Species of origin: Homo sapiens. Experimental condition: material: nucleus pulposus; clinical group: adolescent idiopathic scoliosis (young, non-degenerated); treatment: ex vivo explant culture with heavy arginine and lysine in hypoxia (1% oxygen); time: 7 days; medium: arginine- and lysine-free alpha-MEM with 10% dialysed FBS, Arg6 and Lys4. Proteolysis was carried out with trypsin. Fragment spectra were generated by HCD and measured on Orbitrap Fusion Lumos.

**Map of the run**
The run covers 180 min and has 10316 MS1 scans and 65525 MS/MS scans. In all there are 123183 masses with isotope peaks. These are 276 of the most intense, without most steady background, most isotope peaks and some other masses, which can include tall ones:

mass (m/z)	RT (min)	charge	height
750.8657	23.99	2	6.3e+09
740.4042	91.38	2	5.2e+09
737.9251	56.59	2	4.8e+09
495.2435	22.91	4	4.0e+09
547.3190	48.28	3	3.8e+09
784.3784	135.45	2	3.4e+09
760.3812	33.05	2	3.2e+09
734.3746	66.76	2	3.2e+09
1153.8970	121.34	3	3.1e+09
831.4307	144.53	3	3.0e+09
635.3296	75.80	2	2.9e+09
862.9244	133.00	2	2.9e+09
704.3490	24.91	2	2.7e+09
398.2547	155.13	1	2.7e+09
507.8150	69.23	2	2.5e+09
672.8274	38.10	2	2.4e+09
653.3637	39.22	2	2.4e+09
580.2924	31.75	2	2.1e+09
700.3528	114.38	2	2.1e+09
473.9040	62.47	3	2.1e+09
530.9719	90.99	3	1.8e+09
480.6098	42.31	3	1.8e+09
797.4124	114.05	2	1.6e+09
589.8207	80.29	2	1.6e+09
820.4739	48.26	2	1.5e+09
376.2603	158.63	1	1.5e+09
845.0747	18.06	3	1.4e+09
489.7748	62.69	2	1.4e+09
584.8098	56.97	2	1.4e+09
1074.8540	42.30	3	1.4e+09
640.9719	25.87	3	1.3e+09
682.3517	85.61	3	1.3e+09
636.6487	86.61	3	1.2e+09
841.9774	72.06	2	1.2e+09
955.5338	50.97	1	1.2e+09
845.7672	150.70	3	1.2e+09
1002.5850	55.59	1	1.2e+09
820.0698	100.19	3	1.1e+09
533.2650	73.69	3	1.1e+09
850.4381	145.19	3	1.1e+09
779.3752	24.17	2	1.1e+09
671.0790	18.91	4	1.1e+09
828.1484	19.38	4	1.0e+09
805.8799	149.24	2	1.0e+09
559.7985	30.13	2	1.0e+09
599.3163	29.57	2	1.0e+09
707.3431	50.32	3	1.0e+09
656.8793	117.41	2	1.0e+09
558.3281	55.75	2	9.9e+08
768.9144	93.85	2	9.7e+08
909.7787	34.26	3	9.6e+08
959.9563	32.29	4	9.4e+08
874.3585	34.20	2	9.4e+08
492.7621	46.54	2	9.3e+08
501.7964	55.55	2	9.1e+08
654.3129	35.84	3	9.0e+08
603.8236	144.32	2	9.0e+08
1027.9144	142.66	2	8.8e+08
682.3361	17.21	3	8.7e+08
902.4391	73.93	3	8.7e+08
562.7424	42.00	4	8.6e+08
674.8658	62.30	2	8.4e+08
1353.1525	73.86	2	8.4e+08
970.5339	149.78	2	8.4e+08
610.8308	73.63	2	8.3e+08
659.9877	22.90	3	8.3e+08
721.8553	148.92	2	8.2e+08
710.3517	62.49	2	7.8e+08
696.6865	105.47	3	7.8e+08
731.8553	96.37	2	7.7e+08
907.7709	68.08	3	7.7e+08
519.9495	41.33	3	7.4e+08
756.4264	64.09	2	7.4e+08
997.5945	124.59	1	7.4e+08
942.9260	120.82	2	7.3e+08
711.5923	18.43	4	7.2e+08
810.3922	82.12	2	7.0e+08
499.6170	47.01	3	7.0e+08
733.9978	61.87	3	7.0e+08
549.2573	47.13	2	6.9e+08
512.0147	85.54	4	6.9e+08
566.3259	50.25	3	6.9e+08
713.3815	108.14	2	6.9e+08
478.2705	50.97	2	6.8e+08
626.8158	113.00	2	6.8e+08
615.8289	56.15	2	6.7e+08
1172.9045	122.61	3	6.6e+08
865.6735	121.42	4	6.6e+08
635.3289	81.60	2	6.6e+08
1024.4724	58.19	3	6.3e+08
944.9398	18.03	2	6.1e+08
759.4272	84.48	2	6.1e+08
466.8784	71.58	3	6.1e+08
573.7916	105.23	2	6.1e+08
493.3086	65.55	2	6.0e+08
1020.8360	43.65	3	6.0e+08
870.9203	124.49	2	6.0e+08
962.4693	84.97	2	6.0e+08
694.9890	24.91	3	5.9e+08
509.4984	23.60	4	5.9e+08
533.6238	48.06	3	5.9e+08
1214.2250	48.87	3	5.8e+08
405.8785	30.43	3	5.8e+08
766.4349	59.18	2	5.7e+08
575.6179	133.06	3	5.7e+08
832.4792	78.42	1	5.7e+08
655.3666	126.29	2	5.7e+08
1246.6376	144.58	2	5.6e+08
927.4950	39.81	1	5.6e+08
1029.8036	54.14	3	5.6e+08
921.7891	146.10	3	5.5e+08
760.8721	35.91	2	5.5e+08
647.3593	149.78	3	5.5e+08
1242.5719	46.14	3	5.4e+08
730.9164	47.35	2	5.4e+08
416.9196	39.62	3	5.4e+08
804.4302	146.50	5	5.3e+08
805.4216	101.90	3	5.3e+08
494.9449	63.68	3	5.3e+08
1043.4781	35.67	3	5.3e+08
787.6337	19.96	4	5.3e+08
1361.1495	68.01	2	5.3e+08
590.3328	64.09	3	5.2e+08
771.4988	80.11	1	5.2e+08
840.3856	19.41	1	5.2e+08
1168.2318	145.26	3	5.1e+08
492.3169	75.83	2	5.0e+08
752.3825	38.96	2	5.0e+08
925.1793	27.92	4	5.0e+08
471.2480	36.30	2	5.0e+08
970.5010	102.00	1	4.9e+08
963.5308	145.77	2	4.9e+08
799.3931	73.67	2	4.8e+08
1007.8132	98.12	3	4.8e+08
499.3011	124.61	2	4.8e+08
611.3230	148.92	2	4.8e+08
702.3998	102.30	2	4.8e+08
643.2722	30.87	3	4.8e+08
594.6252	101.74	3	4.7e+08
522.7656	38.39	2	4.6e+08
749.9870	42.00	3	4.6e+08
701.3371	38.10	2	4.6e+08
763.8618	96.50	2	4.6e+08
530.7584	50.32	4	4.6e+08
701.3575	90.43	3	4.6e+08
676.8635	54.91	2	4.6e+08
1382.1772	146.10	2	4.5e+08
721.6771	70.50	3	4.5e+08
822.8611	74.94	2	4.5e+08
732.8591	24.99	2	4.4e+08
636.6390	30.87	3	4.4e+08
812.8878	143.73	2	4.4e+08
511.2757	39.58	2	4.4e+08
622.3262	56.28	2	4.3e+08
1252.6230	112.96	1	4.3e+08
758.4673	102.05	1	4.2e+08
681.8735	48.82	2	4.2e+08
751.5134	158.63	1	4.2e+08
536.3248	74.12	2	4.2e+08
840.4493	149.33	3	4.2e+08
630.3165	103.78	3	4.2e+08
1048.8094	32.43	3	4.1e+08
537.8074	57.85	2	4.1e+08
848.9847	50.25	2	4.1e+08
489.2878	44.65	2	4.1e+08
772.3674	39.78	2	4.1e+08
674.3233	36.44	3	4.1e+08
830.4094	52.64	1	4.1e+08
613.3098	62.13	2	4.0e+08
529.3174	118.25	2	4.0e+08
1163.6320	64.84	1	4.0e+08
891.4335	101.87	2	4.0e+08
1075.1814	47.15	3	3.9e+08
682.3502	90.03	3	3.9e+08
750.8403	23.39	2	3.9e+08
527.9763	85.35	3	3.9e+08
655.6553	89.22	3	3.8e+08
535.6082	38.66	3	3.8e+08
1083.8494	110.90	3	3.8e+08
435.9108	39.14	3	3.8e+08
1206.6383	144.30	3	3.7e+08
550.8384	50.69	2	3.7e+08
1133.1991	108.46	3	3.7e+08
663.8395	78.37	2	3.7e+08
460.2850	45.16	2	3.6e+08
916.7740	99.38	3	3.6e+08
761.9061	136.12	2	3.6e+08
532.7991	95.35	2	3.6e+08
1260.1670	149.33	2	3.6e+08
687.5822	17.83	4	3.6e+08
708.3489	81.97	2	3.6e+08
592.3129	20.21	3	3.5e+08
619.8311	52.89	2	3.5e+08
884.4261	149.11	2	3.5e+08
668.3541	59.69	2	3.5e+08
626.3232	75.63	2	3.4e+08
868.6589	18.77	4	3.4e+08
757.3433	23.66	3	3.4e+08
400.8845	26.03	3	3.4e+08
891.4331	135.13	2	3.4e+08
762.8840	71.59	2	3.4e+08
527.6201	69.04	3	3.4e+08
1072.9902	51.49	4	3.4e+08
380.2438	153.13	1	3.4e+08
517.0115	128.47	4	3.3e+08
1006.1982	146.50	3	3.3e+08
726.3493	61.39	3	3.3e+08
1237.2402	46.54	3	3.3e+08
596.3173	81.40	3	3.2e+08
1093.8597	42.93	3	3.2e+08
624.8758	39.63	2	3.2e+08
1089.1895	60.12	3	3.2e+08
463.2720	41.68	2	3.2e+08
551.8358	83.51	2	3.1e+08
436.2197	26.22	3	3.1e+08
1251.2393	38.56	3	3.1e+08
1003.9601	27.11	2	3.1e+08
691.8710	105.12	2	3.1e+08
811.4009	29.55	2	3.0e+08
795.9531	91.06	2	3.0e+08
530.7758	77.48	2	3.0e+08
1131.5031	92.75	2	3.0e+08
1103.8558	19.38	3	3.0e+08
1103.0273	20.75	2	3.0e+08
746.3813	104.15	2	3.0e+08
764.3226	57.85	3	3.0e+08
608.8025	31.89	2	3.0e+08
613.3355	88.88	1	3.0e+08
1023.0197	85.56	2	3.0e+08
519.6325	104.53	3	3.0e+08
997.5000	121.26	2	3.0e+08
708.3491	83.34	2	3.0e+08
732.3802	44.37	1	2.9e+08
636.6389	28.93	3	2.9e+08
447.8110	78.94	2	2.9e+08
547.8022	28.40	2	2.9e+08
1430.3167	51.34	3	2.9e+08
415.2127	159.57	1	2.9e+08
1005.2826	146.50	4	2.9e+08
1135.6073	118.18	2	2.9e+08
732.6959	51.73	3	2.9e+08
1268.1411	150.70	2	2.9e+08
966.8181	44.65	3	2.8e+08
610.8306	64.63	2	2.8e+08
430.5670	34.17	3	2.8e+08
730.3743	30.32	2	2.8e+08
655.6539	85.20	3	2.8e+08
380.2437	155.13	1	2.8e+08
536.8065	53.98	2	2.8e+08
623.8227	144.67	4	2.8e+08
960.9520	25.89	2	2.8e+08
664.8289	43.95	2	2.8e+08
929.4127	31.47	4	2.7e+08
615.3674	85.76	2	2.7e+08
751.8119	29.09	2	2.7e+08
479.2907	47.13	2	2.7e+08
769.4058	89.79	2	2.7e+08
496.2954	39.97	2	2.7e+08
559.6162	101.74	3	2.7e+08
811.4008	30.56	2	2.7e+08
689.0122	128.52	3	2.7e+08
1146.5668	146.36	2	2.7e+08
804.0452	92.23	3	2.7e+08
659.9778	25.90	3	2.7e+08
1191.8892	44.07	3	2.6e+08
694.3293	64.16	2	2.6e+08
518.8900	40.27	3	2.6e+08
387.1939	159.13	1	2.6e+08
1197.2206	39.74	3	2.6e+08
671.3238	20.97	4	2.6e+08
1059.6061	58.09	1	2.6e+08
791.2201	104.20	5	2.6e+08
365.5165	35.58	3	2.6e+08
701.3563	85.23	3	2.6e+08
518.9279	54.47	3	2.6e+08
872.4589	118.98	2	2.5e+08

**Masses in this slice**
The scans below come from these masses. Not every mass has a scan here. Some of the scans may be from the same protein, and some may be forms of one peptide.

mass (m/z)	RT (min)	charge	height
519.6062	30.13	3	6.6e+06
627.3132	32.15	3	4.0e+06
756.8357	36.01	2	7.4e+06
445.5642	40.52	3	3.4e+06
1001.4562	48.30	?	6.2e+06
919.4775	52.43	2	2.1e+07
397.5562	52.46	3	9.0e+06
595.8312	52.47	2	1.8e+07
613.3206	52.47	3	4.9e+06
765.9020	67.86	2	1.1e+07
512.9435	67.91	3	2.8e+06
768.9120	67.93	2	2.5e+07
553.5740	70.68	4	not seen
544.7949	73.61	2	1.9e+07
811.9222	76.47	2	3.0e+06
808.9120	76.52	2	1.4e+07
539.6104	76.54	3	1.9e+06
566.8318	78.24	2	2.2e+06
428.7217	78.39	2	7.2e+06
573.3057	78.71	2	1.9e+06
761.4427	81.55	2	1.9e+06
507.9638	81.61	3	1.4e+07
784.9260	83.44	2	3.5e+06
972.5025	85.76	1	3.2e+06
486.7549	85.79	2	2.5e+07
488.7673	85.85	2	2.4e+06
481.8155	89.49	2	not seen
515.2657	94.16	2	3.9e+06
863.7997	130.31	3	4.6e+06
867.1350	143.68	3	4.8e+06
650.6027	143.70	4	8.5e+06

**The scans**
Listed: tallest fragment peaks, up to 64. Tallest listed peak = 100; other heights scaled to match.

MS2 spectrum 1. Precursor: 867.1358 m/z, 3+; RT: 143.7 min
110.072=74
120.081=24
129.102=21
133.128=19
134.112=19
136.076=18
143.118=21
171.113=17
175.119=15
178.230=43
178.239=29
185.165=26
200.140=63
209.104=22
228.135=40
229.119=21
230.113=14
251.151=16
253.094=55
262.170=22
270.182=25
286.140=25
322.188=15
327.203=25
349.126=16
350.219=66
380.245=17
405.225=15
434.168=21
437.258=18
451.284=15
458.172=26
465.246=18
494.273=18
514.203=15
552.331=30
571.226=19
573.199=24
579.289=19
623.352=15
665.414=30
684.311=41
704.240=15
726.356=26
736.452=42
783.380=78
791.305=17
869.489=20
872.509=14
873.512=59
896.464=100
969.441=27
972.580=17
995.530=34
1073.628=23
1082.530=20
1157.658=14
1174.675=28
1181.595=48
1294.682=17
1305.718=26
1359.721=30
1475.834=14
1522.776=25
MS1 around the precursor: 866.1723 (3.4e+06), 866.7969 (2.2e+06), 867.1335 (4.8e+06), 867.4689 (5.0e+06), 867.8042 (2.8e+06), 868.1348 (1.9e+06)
Marked peaks:
380.245 y3 +TQK(+4.03)
451.284 y4 +A
552.331 y5 +T
665.414 y6 +I
736.452 y7 +A
873.512 y8 +H
437.258 y8++
972.580 y9 +V
1073.628 y10 +T
1174.675 y11 +T
1305.718 y12 +M
1475.834 y14 +GL
350.219 b3 +VIH
465.246 b4 +D
579.289 b5 +N
726.356 b6 +F
783.380 b7 +G
896.464 b8 +I
995.530 b9 +V
1181.595 b11 +EG
1294.682 b12 +L
133.128 y1-H2O
134.112 y1-NH3
262.170 y2-NH3
1157.658 y11-NH3
185.165 a2
143.118 int(GI-CO)
171.113 int(GI)
209.104 int(HA)
229.119 int(VE)
230.113 int(TQ)
251.151 int(IH)
253.094 int(HD)
270.182 int(GIV)
286.140 int(VEG)
322.188 int(HAI)
434.168 int(DNFG)
514.203 int(HDNF)
110.072 immonium H
120.081 immonium F
What it could be:
  VIHDNFGIVEGLMTTVHAITATQK(+4.03): 99%

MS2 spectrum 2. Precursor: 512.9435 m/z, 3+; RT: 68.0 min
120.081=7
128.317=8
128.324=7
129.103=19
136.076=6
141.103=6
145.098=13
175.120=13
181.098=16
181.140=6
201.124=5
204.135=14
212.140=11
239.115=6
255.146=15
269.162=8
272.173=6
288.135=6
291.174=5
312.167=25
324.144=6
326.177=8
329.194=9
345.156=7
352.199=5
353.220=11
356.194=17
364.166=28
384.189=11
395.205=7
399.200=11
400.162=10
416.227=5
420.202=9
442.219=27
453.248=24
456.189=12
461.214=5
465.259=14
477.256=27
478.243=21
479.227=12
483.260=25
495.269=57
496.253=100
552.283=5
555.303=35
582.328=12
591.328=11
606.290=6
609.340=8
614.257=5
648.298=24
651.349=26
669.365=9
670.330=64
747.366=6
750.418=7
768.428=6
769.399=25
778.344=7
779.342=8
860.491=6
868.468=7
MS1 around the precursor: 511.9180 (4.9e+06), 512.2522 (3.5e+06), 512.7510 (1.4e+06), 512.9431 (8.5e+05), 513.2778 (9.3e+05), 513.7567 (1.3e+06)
Marked peaks:
181.140 y1 +R(+6.02)
442.219 y3 +TC(+57.02)
555.303 y4 +L
670.330 y5 +D
769.399 y6 +V
868.468 y7 +V
483.260 b5
582.328 b6 +V
669.365 b7 +S
768.428 b8 +V
324.144 y2-NH3
651.349 b7-H2O
750.418 b8-H2O
384.189 int(PTAN)
What it could be:
  VPTANVSVVDLTC(+57.02)R(+6.02): 99%

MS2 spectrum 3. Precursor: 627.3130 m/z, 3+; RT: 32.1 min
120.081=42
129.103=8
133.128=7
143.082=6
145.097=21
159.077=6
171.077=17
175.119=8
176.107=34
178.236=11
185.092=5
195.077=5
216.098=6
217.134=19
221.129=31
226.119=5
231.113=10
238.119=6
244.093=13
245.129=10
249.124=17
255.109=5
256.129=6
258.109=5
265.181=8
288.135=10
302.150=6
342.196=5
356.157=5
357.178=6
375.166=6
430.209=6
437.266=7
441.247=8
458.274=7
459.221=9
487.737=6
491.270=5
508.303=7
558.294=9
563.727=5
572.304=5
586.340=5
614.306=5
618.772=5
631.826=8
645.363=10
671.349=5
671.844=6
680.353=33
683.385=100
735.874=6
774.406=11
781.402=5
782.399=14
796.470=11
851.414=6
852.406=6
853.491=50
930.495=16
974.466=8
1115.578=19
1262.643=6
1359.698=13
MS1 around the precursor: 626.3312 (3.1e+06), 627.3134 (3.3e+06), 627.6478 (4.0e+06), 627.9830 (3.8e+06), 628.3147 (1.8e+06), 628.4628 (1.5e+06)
Marked peaks:
265.181 y2 +NK(+4.03)
437.266 y4 +TA
508.303 y5 +A
645.363 y6 +H
774.406 y7 +E
930.495 y9 +GV
1115.578 y11 +GQ
558.294 y11++
1262.643 y12 +F
631.826 y12++
1359.698 y13 +P
680.353 y13++
249.124 b2 +FT
133.128 y1-H2O
671.349 y13-H2O++
671.844 y13-NH3++
735.874 y14-NH3++
231.113 b2-H2O
288.135 b3-H2O
375.166 b4-H2O
221.129 a2
302.150 int(PFG)
430.209 int(QPFG)
120.081 immonium F
What it could be:
  FTGSQPFGQGVEHATANK(+4.03): 99%

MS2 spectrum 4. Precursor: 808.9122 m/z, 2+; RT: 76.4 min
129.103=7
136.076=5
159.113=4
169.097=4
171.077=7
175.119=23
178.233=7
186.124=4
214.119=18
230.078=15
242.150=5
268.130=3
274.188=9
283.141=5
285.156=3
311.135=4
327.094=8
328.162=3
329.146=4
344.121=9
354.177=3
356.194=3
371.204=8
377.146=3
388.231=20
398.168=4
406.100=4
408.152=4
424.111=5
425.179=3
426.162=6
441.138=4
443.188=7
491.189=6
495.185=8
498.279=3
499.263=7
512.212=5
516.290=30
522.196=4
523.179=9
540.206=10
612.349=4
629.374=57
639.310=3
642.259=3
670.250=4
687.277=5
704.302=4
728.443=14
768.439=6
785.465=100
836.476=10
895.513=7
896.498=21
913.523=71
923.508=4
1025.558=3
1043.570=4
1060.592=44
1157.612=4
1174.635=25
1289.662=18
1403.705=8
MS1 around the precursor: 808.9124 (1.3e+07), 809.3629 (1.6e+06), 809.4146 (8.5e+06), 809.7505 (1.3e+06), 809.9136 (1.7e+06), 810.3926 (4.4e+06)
Marked peaks:
175.119 y1 +R
274.188 y2 +V
388.231 y3 +N
516.290 y4 +Q
629.374 y5 +L
728.443 y6 +V
785.465 y7 +G
913.523 y8 +Q
1060.592 y9 +F
1174.635 y10 +N
1289.662 y11 +D
1403.705 y12 +N
214.119 b3 +GGV
328.162 b4 +N
443.188 b5 +D
704.302 b7 +NF
371.204 y3-NH3
498.279 y4-H2O
499.263 y4-NH3
612.349 y5-NH3
768.439 y7-NH3
896.498 y8-NH3
1043.570 y9-NH3
1157.612 y10-NH3
311.135 b4-NH3
425.179 b5-H2O
426.162 b5-NH3
540.206 b6-NH3
687.277 b7-NH3
186.124 a3
230.078 int(ND)
242.150 int(LQ)
285.156 int(QGV)
329.146 int(VND)
344.121 int(NDN)
356.194 int(LQN)
377.146 int(DNF)
491.189 int(NDNF)
What it could be:
  GGVNDNFQGVLQNVR: 99%

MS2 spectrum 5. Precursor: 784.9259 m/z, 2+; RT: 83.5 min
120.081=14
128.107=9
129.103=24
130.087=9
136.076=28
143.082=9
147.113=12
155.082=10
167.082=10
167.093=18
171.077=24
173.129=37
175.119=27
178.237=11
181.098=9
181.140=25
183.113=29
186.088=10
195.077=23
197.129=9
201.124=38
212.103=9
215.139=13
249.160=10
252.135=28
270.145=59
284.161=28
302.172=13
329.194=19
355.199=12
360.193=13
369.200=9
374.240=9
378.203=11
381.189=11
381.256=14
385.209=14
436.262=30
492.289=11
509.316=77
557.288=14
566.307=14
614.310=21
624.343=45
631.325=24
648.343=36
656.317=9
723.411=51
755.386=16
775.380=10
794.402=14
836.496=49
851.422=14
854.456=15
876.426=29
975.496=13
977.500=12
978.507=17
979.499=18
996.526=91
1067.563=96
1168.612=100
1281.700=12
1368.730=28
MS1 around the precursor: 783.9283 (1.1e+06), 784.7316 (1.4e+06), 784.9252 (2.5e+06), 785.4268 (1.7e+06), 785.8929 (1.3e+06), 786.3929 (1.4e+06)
Marked peaks:
181.140 y1 +R(+6.02)
381.256 y3 +SL
509.316 y4 +Q
624.343 y5 +D
723.411 y6 +V
836.496 y7 +L
996.526 y8 +C(+57.02)
1067.563 y9 +A
1168.612 y10 +T
1281.700 y11 +L
1368.730 y12 +S
201.124 b2 +VT
492.289 y4-NH3
978.507 y8-H2O
979.499 y8-NH3
183.113 b2-H2O
270.145 b3-H2O
173.129 a2
197.129 int(LT-H2O)
215.139 int(LT)
284.161 int(TSL-H2O)
302.172 int(TSL)
What it could be:
  VTSLTAC(+57.02)LVDQSLR(+6.02): 99%

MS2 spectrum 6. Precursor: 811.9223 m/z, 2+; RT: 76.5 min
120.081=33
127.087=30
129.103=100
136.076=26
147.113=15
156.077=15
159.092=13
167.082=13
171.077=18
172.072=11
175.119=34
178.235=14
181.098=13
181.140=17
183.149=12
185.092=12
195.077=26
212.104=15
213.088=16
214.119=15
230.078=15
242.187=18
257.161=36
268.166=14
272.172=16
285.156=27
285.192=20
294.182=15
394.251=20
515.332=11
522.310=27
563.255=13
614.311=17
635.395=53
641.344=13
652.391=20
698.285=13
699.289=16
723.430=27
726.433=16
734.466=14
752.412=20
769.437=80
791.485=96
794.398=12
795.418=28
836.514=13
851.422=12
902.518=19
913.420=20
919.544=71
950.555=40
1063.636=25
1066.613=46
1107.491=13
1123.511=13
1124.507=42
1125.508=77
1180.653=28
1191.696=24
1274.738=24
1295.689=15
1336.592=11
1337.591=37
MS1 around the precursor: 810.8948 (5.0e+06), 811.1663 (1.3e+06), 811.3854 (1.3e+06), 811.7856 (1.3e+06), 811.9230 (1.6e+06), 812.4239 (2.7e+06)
Relative to scan 4, this peptide measures about 6.02 Da heavier. Shared peaks include scan 4's b3. Shifted by that mass: that scan's y1 to 181.140, y3 to 394.251, y4 to 522.310, y5 to 635.395, y6 to 734.466.
Marked peaks:
181.140 y1 +R(+6.02)
394.251 y3 +NV
522.310 y4 +Q
635.395 y5 +L
734.466 y6 +V
791.485 y7 +G
919.544 y8 +Q
1066.613 y9 +F
1180.653 y10 +N
1295.689 y11 +D
214.119 b3 +GGV
902.518 y8-NH3
285.156 int(QGV)
120.081 immonium F
What it could be:
  GGVNDNFQGVLQNVR(+6.02): 99%

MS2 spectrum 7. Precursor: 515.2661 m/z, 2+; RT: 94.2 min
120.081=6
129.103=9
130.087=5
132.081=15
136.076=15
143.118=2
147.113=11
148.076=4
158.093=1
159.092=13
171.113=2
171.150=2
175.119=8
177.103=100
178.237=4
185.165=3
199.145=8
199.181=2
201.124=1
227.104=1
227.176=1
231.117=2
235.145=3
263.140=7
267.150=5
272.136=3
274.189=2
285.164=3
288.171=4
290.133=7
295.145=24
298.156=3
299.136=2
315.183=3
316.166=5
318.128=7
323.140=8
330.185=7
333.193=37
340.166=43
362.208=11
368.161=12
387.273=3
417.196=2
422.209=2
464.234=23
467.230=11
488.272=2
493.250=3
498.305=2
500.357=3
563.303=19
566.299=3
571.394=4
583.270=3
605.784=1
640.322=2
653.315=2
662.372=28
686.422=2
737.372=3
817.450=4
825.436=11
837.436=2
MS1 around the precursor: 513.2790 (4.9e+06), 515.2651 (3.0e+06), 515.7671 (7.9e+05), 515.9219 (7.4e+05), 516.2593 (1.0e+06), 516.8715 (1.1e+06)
Marked peaks:
147.113 y1 +K
333.193 y2 +W
464.234 y3 +M
563.303 y4 +V
662.372 y5 +V
825.436 y6 +Y
368.161 b2 +(+57.02)-FY
467.230 b3 +V
566.299 b4 +V
129.103 y1-H2O
130.087 y1-NH3
315.183 y2-H2O
316.166 y2-NH3
177.103 a1
340.166 a2
171.150 int(VV-CO)
199.145 int(VV)
231.117 int(VM)
235.145 int(YV-CO)
263.140 int(YV)
290.133 int(MW-CO)
318.128 int(MW)
330.185 int(VVM)
362.208 int(YVV)
417.196 int(VMW)
493.250 int(YVVM)
120.081 immonium F
136.076 immonium Y
159.092 immonium W
What it could be:
  (+57.02)-FYVVMWK: 90%

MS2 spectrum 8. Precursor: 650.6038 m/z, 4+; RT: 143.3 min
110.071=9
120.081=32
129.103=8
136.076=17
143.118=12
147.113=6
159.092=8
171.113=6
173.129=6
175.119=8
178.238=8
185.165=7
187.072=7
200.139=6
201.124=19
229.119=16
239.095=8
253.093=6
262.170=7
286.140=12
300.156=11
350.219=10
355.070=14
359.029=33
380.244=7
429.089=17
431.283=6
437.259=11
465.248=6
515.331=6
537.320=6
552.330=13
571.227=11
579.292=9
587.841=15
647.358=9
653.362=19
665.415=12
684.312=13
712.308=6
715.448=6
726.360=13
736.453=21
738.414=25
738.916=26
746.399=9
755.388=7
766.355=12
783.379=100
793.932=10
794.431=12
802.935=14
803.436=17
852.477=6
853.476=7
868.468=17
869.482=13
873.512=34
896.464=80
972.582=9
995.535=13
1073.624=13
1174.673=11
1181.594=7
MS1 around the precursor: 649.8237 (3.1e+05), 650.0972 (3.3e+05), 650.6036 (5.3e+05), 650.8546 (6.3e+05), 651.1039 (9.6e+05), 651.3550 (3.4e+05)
Same neutral mass as scan 1, in a different charge state and at about the same time. Shared peaks include that scan's y5, y6, y7, y8, y8++, y9, y10 and y11.
Marked peaks:
380.244 y3 +TQK(+4.03)
552.330 y5 +TA
665.415 y6 +I
736.453 y7 +A
873.512 y8 +H
437.259 y8++
972.582 y9 +V
1073.624 y10 +T
537.320 y10++
1174.673 y11 +T
587.841 y11++
653.362 y12++ +M
738.414 y14++ +GL
802.935 y15++ +E
852.477 y16++ +V
350.219 b3 +VIH
465.248 b4 +D
579.292 b5 +N
726.360 b6 +F
783.379 b7 +G
896.464 b8 +I
995.535 b9 +V
1181.594 b11 +EG
262.170 y2-NH3
793.932 y15-H2O++
794.431 y15-NH3++
766.355 b7-NH3
185.165 a2
755.388 a7
868.468 a8
143.118 int(GI-CO)
171.113 int(GI)
173.129 int(TV-CO)
187.072 int(EG)
201.124 int(TV)
229.119 int(VE)
253.093 int(HD)
286.140 int(VEG)
300.156 int(EGL)
110.071 immonium H
120.081 immonium F
738.916 y14++ isotope
803.436 y15++ isotope
What it could be:
  VIHDNFGIVEGLMTTVHAITATQK(+4.03): 99%

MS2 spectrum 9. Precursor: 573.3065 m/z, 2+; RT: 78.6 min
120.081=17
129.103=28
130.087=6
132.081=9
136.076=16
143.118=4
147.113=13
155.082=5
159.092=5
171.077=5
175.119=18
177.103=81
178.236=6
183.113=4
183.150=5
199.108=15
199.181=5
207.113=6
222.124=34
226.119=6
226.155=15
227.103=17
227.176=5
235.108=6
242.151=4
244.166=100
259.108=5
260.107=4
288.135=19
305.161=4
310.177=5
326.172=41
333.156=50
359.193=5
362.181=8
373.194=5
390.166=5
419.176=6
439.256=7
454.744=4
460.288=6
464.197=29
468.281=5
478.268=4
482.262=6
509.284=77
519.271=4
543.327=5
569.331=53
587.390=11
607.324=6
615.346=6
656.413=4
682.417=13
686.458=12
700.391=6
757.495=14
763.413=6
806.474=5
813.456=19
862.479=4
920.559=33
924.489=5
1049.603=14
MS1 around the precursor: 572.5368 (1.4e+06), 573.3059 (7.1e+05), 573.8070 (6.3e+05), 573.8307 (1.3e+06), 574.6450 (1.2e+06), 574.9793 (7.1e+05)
Marked peaks:
147.113 y1 +K
244.166 y2 +P
359.193 y3 +D
569.331 y5 +PL
682.417 y6 +I
813.456 y7 +M
333.156 b2 +(+57.02)-FQ
464.197 b3 +M
129.103 y1-H2O
130.087 y1-NH3
226.155 y2-H2O
924.489 y8-NH3
177.103 a1
305.161 a2
260.107 int(QM)
326.172 int(PLD)
373.194 int(QMI)
439.256 int(IPLD)
120.081 immonium F
What it could be:
  (+57.02)-FQMIPLDPK: 75%

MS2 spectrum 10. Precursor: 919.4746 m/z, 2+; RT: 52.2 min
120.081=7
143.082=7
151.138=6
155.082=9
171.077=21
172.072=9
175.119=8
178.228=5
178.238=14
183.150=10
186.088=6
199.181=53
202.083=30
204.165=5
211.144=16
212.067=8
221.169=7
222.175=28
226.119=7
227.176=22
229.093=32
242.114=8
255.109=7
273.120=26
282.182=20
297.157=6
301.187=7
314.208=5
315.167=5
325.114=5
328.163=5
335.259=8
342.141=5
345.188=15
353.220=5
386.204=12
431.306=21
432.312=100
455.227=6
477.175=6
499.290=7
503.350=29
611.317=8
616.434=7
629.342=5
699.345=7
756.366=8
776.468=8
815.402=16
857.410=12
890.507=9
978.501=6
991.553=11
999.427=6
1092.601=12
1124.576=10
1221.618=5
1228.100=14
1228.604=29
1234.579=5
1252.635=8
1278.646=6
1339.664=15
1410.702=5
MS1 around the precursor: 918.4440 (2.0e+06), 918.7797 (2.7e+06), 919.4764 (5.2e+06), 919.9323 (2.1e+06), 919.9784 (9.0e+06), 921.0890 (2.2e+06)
Marked peaks:
151.138 y1 +K(+4.03)
222.175 y2 +A
335.259 y3 +L
432.312 y4 +P
503.350 y5 +A
616.434 y6 +L
776.468 y7 +C(+57.02)
890.507 y8 +N
991.553 y9 +T
1092.601 y10 +T
1252.635 y11 +C(+57.02)
1339.664 y12 +S
1410.702 y13 +A
227.176 b2 +II
314.208 b3 +S
499.290 b5 +NA
204.165 y2-H2O
199.181 a2
183.150 int(PL-CO)
186.088 int(NA)
202.083 int(SN)
211.144 int(PL)
255.109 int(SNA-H2O)
273.120 int(SNA)
282.182 int(LAP)
297.157 int(ISN-H2O)
315.167 int(ISN)
353.220 int(APLA)
386.204 int(ISNA)
477.175 int(C(+57.02)TTN)
What it could be:
  IISNASC(+57.02)TTNC(+57.02)LAPLAK(+4.03): 99%

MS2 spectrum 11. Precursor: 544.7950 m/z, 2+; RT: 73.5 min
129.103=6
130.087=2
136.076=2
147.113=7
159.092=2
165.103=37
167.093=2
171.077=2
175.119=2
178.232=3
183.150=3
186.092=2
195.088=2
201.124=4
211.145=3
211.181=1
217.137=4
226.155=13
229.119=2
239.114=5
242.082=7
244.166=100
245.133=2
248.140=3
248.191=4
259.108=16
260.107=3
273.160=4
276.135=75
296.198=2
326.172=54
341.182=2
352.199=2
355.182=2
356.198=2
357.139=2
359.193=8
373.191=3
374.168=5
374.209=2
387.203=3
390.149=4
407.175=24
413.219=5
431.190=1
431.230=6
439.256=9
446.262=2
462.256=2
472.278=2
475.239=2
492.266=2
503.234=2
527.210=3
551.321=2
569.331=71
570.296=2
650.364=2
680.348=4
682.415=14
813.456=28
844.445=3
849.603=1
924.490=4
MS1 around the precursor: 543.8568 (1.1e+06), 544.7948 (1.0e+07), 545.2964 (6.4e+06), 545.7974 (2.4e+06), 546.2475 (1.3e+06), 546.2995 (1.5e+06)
Marked peaks:
147.113 y1 +K
244.166 y2 +P
359.193 y3 +D
472.278 y4 +L
569.331 y5 +P
682.415 y6 +I
813.456 y7 +M
276.135 b2 +FQ
407.175 b3 +M
129.103 y1-H2O
130.087 y1-NH3
226.155 y2-H2O
341.182 y3-H2O
551.321 y5-H2O
924.490 y8-NH3
462.256 y8-H2O++
259.108 b2-NH3
390.149 b3-NH3
503.234 b4-NH3
248.140 a2
183.150 int(IP-CO)
201.124 int(LD-CO)
211.145 int(IP)
217.137 int(MI-CO)
229.119 int(LD)
245.133 int(MI)
260.107 int(QM)
326.172 int(PLD)
373.191 int(QMI)
439.256 int(IPLD)
What it could be:
  FQMIPLDPK: 99%

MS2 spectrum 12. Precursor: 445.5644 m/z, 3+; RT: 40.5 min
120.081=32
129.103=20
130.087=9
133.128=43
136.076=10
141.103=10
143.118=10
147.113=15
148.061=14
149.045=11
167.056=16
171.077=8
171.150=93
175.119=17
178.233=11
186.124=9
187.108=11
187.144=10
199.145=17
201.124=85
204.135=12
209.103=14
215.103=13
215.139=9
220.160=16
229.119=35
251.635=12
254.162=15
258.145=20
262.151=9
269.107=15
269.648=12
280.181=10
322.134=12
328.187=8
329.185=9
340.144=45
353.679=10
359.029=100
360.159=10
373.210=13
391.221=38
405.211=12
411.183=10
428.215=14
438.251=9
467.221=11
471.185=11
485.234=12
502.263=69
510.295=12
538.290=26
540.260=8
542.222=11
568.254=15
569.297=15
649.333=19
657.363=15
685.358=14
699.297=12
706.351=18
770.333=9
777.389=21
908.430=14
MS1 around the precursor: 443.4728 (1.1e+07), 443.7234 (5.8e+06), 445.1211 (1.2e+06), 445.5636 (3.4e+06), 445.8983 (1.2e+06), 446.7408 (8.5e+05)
Marked peaks:
148.061 y1 +E
280.181 y2 +K(+4.03)
438.251 y4 +AS
569.297 y5 +M
706.351 y6 +H
353.679 y6++
777.389 y7 +A
908.430 y8 +M
199.145 b2 +VV
171.150 a2
328.187 int(VDL)
340.144 int(MAH)
360.159 int(DLM)
411.183 int(AHMA)
471.185 int(MAHM)
What it could be:
  VVDLMAHMASK(+4.03)E: 95%

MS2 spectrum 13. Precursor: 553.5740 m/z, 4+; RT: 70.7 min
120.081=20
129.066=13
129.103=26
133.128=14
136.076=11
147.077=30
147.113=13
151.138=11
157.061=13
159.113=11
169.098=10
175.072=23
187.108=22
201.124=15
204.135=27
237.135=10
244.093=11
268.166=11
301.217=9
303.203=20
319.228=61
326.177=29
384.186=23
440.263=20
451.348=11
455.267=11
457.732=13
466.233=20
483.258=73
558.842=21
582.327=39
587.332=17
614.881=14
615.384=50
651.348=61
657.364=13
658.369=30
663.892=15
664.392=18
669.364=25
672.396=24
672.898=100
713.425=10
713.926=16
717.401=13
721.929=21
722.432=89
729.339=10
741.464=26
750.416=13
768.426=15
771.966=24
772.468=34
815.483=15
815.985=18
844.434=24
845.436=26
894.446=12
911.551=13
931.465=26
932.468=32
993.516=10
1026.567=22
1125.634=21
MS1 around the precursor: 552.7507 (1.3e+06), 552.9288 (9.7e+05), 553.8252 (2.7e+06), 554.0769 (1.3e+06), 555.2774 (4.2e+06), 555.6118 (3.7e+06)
Relative to scan 2, the neutral mass is about 674.46 Da heavier. The peaks in common include scan 2's b5, b6, b7 and b8.
Marked peaks:
151.138 y1 +K(+4.03)
319.228 y3 +PA
451.348 y4 +K(+4.03)
558.842 y9++
615.384 y10++ +L
672.898 y11++ +D
722.432 y12++ +V
771.966 y13++ +V
815.483 y14++ +S
672.396 y18+++
483.258 b5
582.327 b6 +V
669.364 b7 +S
768.426 b8 +V
133.128 y1-H2O
301.217 y3-H2O
663.892 y11-H2O++
713.425 y12-H2O++
466.233 b5-NH3
651.348 b7-H2O
750.416 b8-H2O
159.113 int(VS-CO)
169.098 int(PA)
187.108 int(VS)
384.186 int(PTAN)
664.392 y11-H2O++ isotope
713.926 y12-H2O++ isotope
772.468 y13++ isotope
815.985 y14++ isotope
What it could be:
  VPTANVSVVDLTC(+57.02)R(+6.02)LEK(+4.03)PAK(+4.03): 95%

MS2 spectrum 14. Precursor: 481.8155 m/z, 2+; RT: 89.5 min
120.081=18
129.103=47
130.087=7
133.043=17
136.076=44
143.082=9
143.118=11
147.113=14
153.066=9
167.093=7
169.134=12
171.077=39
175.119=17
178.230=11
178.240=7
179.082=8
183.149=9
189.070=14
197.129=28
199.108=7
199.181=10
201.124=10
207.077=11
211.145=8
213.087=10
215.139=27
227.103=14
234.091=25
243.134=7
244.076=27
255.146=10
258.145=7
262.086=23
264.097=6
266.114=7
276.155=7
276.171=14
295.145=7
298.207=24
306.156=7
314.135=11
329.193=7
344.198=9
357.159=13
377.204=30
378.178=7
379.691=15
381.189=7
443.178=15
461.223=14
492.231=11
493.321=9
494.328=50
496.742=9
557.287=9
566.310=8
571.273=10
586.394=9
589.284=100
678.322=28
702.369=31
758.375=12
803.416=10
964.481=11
Marked peaks: nothing assigned
What it could be: unknown

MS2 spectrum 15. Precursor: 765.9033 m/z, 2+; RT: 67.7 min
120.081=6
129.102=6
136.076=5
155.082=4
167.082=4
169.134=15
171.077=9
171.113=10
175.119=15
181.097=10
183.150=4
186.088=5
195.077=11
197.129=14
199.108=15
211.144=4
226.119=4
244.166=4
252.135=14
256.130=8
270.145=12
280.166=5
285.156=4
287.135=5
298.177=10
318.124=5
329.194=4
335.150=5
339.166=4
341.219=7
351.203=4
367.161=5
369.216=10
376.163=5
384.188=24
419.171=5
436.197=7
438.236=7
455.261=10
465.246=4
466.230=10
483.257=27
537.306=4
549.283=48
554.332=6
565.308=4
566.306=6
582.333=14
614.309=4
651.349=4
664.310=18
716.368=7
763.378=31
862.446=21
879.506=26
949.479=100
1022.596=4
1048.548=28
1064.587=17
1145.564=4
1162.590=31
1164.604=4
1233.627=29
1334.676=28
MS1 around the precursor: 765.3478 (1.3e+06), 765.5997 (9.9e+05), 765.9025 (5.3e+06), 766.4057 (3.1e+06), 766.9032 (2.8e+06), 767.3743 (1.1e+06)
Relative to scan 2, the neutral mass is about 6.02 Da lighter. Shared peaks include scan 2's b5. Moved by the same mass: scan 2's y1 to 175.119, y3 to 436.197, y4 to 549.283, y5 to 664.310, y6 to 763.378.
Marked peaks:
175.119 y1 +R
335.150 y2 +C(+57.02)
436.197 y3 +T
549.283 y4 +L
664.310 y5 +D
763.378 y6 +V
862.446 y7 +V
949.479 y8 +S
1048.548 y9 +V
1162.590 y10 +N
1233.627 y11 +A
1334.676 y12 +T
716.368 y13++ +P
197.129 b2 +VP
298.177 b3 +T
369.216 b4 +A
483.257 b5 +N
318.124 y2-NH3
419.171 y3-NH3
1145.564 y10-NH3
280.166 b3-H2O
351.203 b4-H2O
465.246 b5-H2O
466.230 b5-NH3
651.349 b7-H2O
169.134 a2
341.219 a4
455.261 a5
171.113 int(PT-CO)
181.097 int(PT-H2O)
186.088 int(AN)
199.108 int(PT)
252.135 int(PTA-H2O)
270.145 int(PTA)
285.156 int(ANV)
287.135 int(TAN)
384.188 int(PTAN)
What it could be:
  VPTANVSVVDLTC(+57.02)R: 99%

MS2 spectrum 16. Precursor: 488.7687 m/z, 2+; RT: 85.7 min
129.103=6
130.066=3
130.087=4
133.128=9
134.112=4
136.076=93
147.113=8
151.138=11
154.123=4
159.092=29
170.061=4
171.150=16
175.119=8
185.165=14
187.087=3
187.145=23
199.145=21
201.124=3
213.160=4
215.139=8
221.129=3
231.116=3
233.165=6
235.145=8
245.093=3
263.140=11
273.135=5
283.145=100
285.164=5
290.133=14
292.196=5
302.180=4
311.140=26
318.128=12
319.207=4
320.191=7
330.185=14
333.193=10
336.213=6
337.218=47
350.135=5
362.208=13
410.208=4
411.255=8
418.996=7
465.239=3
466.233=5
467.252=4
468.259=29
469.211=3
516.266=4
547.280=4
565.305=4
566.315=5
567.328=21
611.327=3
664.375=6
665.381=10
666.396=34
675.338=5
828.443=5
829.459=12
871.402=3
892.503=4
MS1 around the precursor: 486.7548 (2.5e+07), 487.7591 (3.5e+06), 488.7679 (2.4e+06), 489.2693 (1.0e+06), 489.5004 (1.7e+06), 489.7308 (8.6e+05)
Marked peaks:
151.138 y1 +K(+4.03)
337.218 y2 +W
468.259 y3 +M
567.328 y4 +V
666.396 y5 +V
829.459 y6 +Y
311.140 b2 +FY
410.208 b3 +V
133.128 y1-H2O
134.112 y1-NH3
319.207 y2-H2O
320.191 y2-NH3
283.145 a2
171.150 int(VV-CO)
199.145 int(VV)
231.116 int(VM)
235.145 int(YV-CO)
263.140 int(YV)
290.133 int(MW-CO)
318.128 int(MW)
330.185 int(VVM)
362.208 int(YVV)
516.266 int(VVMW)
136.076 immonium Y
159.092 immonium W
What it could be:
  FYVVMWK(+4.03): 99%

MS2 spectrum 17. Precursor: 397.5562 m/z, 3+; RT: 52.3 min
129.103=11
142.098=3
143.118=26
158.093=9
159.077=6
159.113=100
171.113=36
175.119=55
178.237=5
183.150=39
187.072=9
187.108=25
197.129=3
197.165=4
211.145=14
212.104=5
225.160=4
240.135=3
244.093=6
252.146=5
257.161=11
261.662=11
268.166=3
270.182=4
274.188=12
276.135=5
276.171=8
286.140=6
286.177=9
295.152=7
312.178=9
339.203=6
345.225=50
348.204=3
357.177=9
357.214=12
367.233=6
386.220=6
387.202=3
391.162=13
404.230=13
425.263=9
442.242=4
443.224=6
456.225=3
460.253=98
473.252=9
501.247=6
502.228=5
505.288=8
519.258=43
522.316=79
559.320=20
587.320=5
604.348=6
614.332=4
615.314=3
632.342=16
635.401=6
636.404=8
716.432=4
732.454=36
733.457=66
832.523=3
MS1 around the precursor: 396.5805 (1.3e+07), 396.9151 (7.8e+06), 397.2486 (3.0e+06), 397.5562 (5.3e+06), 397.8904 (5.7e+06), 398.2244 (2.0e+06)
Marked peaks:
175.119 y1 +R
274.188 y2 +V
345.225 y3 +A
460.253 y4 +D
559.320 y5 +V
276.171 b2 +KF
404.230 b3 +Q
519.258 b4 +D
632.342 b5 +L
158.093 y1-NH3
257.161 y2-NH3
442.242 y4-H2O
443.224 y4-NH3
386.220 b3-H2O
387.202 b3-NH3
501.247 b4-H2O
502.228 b4-NH3
614.332 b5-H2O
615.314 b5-NH3
604.348 a5
286.140 int(VDA)
357.177 int(QDL)
391.162 int(FQD)
What it could be:
  KFQDLVDAVR: 99%

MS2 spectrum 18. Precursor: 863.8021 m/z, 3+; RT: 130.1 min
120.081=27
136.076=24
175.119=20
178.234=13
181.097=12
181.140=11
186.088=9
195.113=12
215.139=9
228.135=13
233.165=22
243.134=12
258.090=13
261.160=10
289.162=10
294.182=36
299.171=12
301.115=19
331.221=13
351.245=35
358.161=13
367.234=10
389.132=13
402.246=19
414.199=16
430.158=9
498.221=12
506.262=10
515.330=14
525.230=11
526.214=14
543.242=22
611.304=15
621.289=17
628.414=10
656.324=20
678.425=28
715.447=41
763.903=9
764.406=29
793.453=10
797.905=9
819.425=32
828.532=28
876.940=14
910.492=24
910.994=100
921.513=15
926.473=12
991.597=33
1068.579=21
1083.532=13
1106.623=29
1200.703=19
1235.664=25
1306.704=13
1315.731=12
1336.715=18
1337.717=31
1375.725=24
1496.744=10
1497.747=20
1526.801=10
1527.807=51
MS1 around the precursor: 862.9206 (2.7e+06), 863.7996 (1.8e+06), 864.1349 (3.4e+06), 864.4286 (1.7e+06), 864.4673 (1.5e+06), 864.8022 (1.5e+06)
Marked peaks:
181.140 y1 +R(+6.02)
351.245 y3 +AV
678.425 y6 +LVD
793.453 y7 +D
921.513 y8 +Q
1068.579 y9 +F
1200.703 y10 +K(+4.03)
1315.731 y11 +D
1527.807 y13 +PD
764.406 y13++
910.994 y16++ +PPV
243.134 b2 +IE
358.161 b3 +D
543.242 b5 +AN
656.324 b6 +L
525.230 b5-H2O
526.214 b5-NH3
215.139 a2
294.182 int(PPV)
299.171 int(ANL)
301.115 int(DAN)
414.199 int(DANL)
430.158 int(EDAN)
506.262 int(PPVPD)
621.289 int(PPVPDD)
120.081 immonium F
What it could be:
  IEDANLIPPVPDDK(+4.03)FQDLVDAVR(+6.02): 99%

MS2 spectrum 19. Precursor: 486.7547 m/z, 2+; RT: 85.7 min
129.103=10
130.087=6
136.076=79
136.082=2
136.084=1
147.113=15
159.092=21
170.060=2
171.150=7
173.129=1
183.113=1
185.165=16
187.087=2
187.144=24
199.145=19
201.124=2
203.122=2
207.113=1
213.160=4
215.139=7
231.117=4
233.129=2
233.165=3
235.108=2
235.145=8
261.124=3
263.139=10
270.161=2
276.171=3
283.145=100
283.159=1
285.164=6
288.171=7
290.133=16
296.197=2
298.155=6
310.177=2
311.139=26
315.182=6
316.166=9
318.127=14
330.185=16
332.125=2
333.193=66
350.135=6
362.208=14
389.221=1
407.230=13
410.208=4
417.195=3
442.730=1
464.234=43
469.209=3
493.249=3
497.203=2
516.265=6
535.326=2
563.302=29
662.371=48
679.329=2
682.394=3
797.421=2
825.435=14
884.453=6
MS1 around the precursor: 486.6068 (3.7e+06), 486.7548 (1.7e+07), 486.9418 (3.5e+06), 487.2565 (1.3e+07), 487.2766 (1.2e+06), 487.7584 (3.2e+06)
Against scan 7, the neutral mass is about 57.02 Da lighter. Recurring here: scan 7's y1, y2, y3, y4, y5 and y6. Moved by the same mass: that scan's b2 to 311.139, b3 to 410.208.
Marked peaks:
147.113 y1 +K
333.193 y2 +W
464.234 y3 +M
563.302 y4 +V
662.371 y5 +V
825.435 y6 +Y
311.139 b2 +FY
410.208 b3 +V
129.103 y1-H2O
130.087 y1-NH3
315.182 y2-H2O
316.166 y2-NH3
283.145 a2
171.150 int(VV-CO)
199.145 int(VV)
203.122 int(VM-CO)
231.117 int(VM)
235.145 int(YV-CO)
263.139 int(YV)
290.133 int(MW-CO)
318.127 int(MW)
330.185 int(VVM)
362.208 int(YVV)
417.195 int(VMW)
493.249 int(YVVM)
516.265 int(VVMW)
136.076 immonium Y
159.092 immonium W
What it could be:
  FYVVMWK: 99%

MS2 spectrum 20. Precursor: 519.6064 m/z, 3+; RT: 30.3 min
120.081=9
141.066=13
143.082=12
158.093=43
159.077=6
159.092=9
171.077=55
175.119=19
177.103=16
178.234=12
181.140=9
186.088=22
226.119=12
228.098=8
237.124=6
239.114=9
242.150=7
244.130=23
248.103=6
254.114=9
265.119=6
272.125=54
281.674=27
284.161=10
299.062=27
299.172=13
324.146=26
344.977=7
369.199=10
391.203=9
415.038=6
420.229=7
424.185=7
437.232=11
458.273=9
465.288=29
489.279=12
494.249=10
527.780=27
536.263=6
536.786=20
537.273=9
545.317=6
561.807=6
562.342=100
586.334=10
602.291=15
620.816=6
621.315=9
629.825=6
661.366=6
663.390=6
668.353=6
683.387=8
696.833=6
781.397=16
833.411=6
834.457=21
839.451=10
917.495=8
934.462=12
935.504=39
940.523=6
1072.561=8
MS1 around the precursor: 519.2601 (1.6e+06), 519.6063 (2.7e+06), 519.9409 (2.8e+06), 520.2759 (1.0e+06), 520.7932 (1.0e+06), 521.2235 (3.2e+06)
Marked peaks:
181.140 y1 +R(+6.02)
465.288 y4 +GQV
562.342 y5 +P
281.674 y5++
663.390 y6 +T
834.457 y8 +GN
935.504 y9 +T
1072.561 y10 +H
536.786 y10++
629.825 y11++ +W
186.088 b2 +NA
299.172 b3 +L
545.317 y5-NH3
917.495 y9-H2O
527.780 y10-H2O++
620.816 y11-H2O++
621.315 y11-NH3++
158.093 a2
141.066 int(TG-H2O)
159.077 int(TG)
239.114 int(HT)
324.146 int(WH)
437.232 int(LWH)
159.092 immonium W
What it could be:
  NALWHTGNTPGQVR(+6.02): 99%

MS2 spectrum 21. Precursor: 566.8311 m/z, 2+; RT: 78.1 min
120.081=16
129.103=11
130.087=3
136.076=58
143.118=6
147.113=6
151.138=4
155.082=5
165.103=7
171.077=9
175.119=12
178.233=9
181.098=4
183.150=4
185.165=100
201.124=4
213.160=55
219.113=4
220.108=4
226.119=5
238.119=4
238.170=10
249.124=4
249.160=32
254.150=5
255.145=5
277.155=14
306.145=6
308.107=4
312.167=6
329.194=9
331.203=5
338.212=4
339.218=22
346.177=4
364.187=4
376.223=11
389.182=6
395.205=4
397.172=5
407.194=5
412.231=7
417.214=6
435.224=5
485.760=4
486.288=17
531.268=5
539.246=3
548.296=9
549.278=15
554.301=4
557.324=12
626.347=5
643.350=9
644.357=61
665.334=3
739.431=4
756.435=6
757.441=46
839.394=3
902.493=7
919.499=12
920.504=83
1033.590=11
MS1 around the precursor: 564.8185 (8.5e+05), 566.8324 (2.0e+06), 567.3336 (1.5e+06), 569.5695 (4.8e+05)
Marked peaks:
151.138 y1 +K(+4.03)
238.170 y2 +S
339.218 y3 +T
486.288 y4 +F
557.324 y5 +A
644.357 y6 +S
757.441 y7 +L
920.504 y8 +Y
1033.590 y9 +L
213.160 b2 +VL
376.223 b3 +Y
626.347 y6-H2O
739.431 y7-H2O
902.493 y8-H2O
185.165 a2
201.124 int(LS)
219.113 int(AF)
249.124 int(FT)
249.160 int(LY-CO)
277.155 int(LY)
306.145 int(SAF)
346.177 int(YLS-H2O)
364.187 int(YLS)
407.194 int(SAFT)
435.224 int(YLSA)
120.081 immonium F
136.076 immonium Y
What it could be:
  VLYLSAFTSK(+4.03): 99%

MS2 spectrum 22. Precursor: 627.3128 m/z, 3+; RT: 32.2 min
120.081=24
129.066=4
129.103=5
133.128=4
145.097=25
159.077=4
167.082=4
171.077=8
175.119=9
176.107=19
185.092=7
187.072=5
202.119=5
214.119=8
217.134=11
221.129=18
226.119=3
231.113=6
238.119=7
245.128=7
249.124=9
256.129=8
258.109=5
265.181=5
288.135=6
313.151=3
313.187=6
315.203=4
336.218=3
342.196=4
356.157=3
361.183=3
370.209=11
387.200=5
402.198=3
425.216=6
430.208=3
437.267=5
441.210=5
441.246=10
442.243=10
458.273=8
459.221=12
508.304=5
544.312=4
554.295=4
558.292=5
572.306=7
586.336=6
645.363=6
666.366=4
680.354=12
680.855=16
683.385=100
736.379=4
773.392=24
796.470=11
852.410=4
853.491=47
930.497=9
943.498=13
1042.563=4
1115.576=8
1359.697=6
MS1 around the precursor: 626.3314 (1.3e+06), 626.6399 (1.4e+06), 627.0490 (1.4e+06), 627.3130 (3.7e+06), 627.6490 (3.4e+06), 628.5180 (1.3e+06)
Same precursor as scan 3 and at about the same time. The peaks in common include scan 3's y4, y5, y6, y9, y11, y11++, y13 and y13++.
Marked peaks:
265.181 y2 +NK(+4.03)
336.218 y3 +A
437.267 y4 +T
508.304 y5 +A
645.363 y6 +H
930.497 y9 +GVE
1115.576 y11 +GQ
558.292 y11++
1359.697 y13 +PF
680.354 y13++
249.124 b2 +FT
133.128 y1-H2O
231.113 b2-H2O
288.135 b3-H2O
221.129 a2
313.151 int(SQP)
430.208 int(QPFG)
120.081 immonium F
680.855 y13++ isotope
What it could be:
  FTGSQPFGQGVEHATANK(+4.03): 99%

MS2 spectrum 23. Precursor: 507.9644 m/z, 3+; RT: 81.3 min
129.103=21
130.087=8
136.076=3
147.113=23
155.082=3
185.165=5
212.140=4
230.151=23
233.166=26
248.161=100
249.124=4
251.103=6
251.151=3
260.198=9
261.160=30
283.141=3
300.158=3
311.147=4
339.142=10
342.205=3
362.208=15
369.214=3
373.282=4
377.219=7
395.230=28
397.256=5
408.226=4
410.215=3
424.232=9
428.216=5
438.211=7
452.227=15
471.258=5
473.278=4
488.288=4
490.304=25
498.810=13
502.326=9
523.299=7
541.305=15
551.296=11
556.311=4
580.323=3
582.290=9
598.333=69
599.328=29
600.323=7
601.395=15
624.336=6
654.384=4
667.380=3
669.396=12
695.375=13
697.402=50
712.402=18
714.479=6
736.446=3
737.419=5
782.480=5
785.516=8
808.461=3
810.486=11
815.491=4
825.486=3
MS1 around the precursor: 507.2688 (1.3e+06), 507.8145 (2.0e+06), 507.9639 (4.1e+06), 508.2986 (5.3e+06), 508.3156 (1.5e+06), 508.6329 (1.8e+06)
Marked peaks:
147.113 y1 +K
598.333 y5
697.402 y6 +V
810.486 y7 +L
712.402 b7
825.486 b8 +L
129.103 y1-H2O
130.087 y1-NH3
580.323 y5-H2O
582.290 b6-NH3
695.375 b7-NH3
808.461 b8-NH3
452.227 int(HSLN)
What it could be:
  DIGAKNILVHSLNK: 90%

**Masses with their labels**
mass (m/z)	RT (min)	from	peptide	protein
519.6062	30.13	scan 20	NALWHTGNTPGQVR(+6.02)	THBS1 (or a close relative)
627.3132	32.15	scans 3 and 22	FTGSQPFGQGVEHATANK(+4.03)	THBS1
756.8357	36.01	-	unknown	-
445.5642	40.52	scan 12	VVDLMAHMASK(+4.03)E	GAPDH
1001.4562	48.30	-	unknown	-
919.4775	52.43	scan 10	IISNASC(+57.02)TTNC(+57.02)LAPLAK(+4.03)	GAPDH
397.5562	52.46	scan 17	KFQDLVDAVR	THBS1
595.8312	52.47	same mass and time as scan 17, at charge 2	KFQDLVDAVR	THBS1
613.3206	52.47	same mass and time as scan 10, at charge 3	IISNASC(+57.02)TTNC(+57.02)LAPLAK(+4.03)	GAPDH
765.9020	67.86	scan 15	VPTANVSVVDLTC(+57.02)R	GAPDH
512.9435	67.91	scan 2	VPTANVSVVDLTC(+57.02)R(+6.02)	GAPDH
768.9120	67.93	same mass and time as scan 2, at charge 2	VPTANVSVVDLTC(+57.02)R(+6.02)	GAPDH
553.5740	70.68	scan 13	VPTANVSVVDLTC(+57.02)R(+6.02)LEK(+4.03)PAK(+4.03)	GAPDH
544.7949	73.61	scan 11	FQMIPLDPK	THBS1
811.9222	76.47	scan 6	GGVNDNFQGVLQNVR(+6.02)	THBS1
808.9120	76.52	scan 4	GGVNDNFQGVLQNVR	THBS1
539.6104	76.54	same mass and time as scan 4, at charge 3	GGVNDNFQGVLQNVR	THBS1
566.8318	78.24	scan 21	VLYLSAFTSK(+4.03)	THY1
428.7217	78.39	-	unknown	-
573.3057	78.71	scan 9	(+57.02)-FQMIPLDPK (uncertain)	THBS1, if the peptide is right
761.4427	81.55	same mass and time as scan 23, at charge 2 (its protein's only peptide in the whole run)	DIGAKNILVHSLNK	SBNO1 (rests on one peptide)
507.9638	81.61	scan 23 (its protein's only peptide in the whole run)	DIGAKNILVHSLNK	SBNO1 (rests on one peptide)
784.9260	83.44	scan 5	VTSLTAC(+57.02)LVDQSLR(+6.02)	THY1
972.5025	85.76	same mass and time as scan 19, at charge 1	FYVVMWK	THBS1 (or a close relative)
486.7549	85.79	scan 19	FYVVMWK	THBS1 (or a close relative)
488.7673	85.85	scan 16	FYVVMWK(+4.03)	THBS1 (or a close relative)
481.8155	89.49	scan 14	unknown	-
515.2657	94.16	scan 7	(+57.02)-FYVVMWK	THBS1 (or a close relative)
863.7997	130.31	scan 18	IEDANLIPPVPDDK(+4.03)FQDLVDAVR(+6.02)	THBS1
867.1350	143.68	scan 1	VIHDNFGIVEGLMTTVHAITATQK(+4.03)	GAPDH
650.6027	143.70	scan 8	VIHDNFGIVEGLMTTVHAITATQK(+4.03)	GAPDH

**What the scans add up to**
- Scans 1, 2, 8, 10, 12, 13 and 15: 5 peptides of Glyceraldehyde-3-phosphate dehydrogenase (GAPDH, P04406). These scans cover residues 146-186, 235-254 and 324-335 of its 335 residues.
- Scans 3, 4, 6, 7, 11, 16, 17, 18, 19, 20 and 22: 7 peptides of Thrombospondin-1 (THBS1, P07996). These scans cover residues 61-83, 202-216, 624-641, 960-968, 1035-1041 and 1078-1091 of its 1170 residues. 2 of the peptides could also come from a close relative. Scan 9 may belong here too.
- Scans 5 and 21: 2 peptides of Thy-1 membrane glycoprotein (THY1, P04216). These scans cover residues 22-35 and 88-97 of its 161 residues.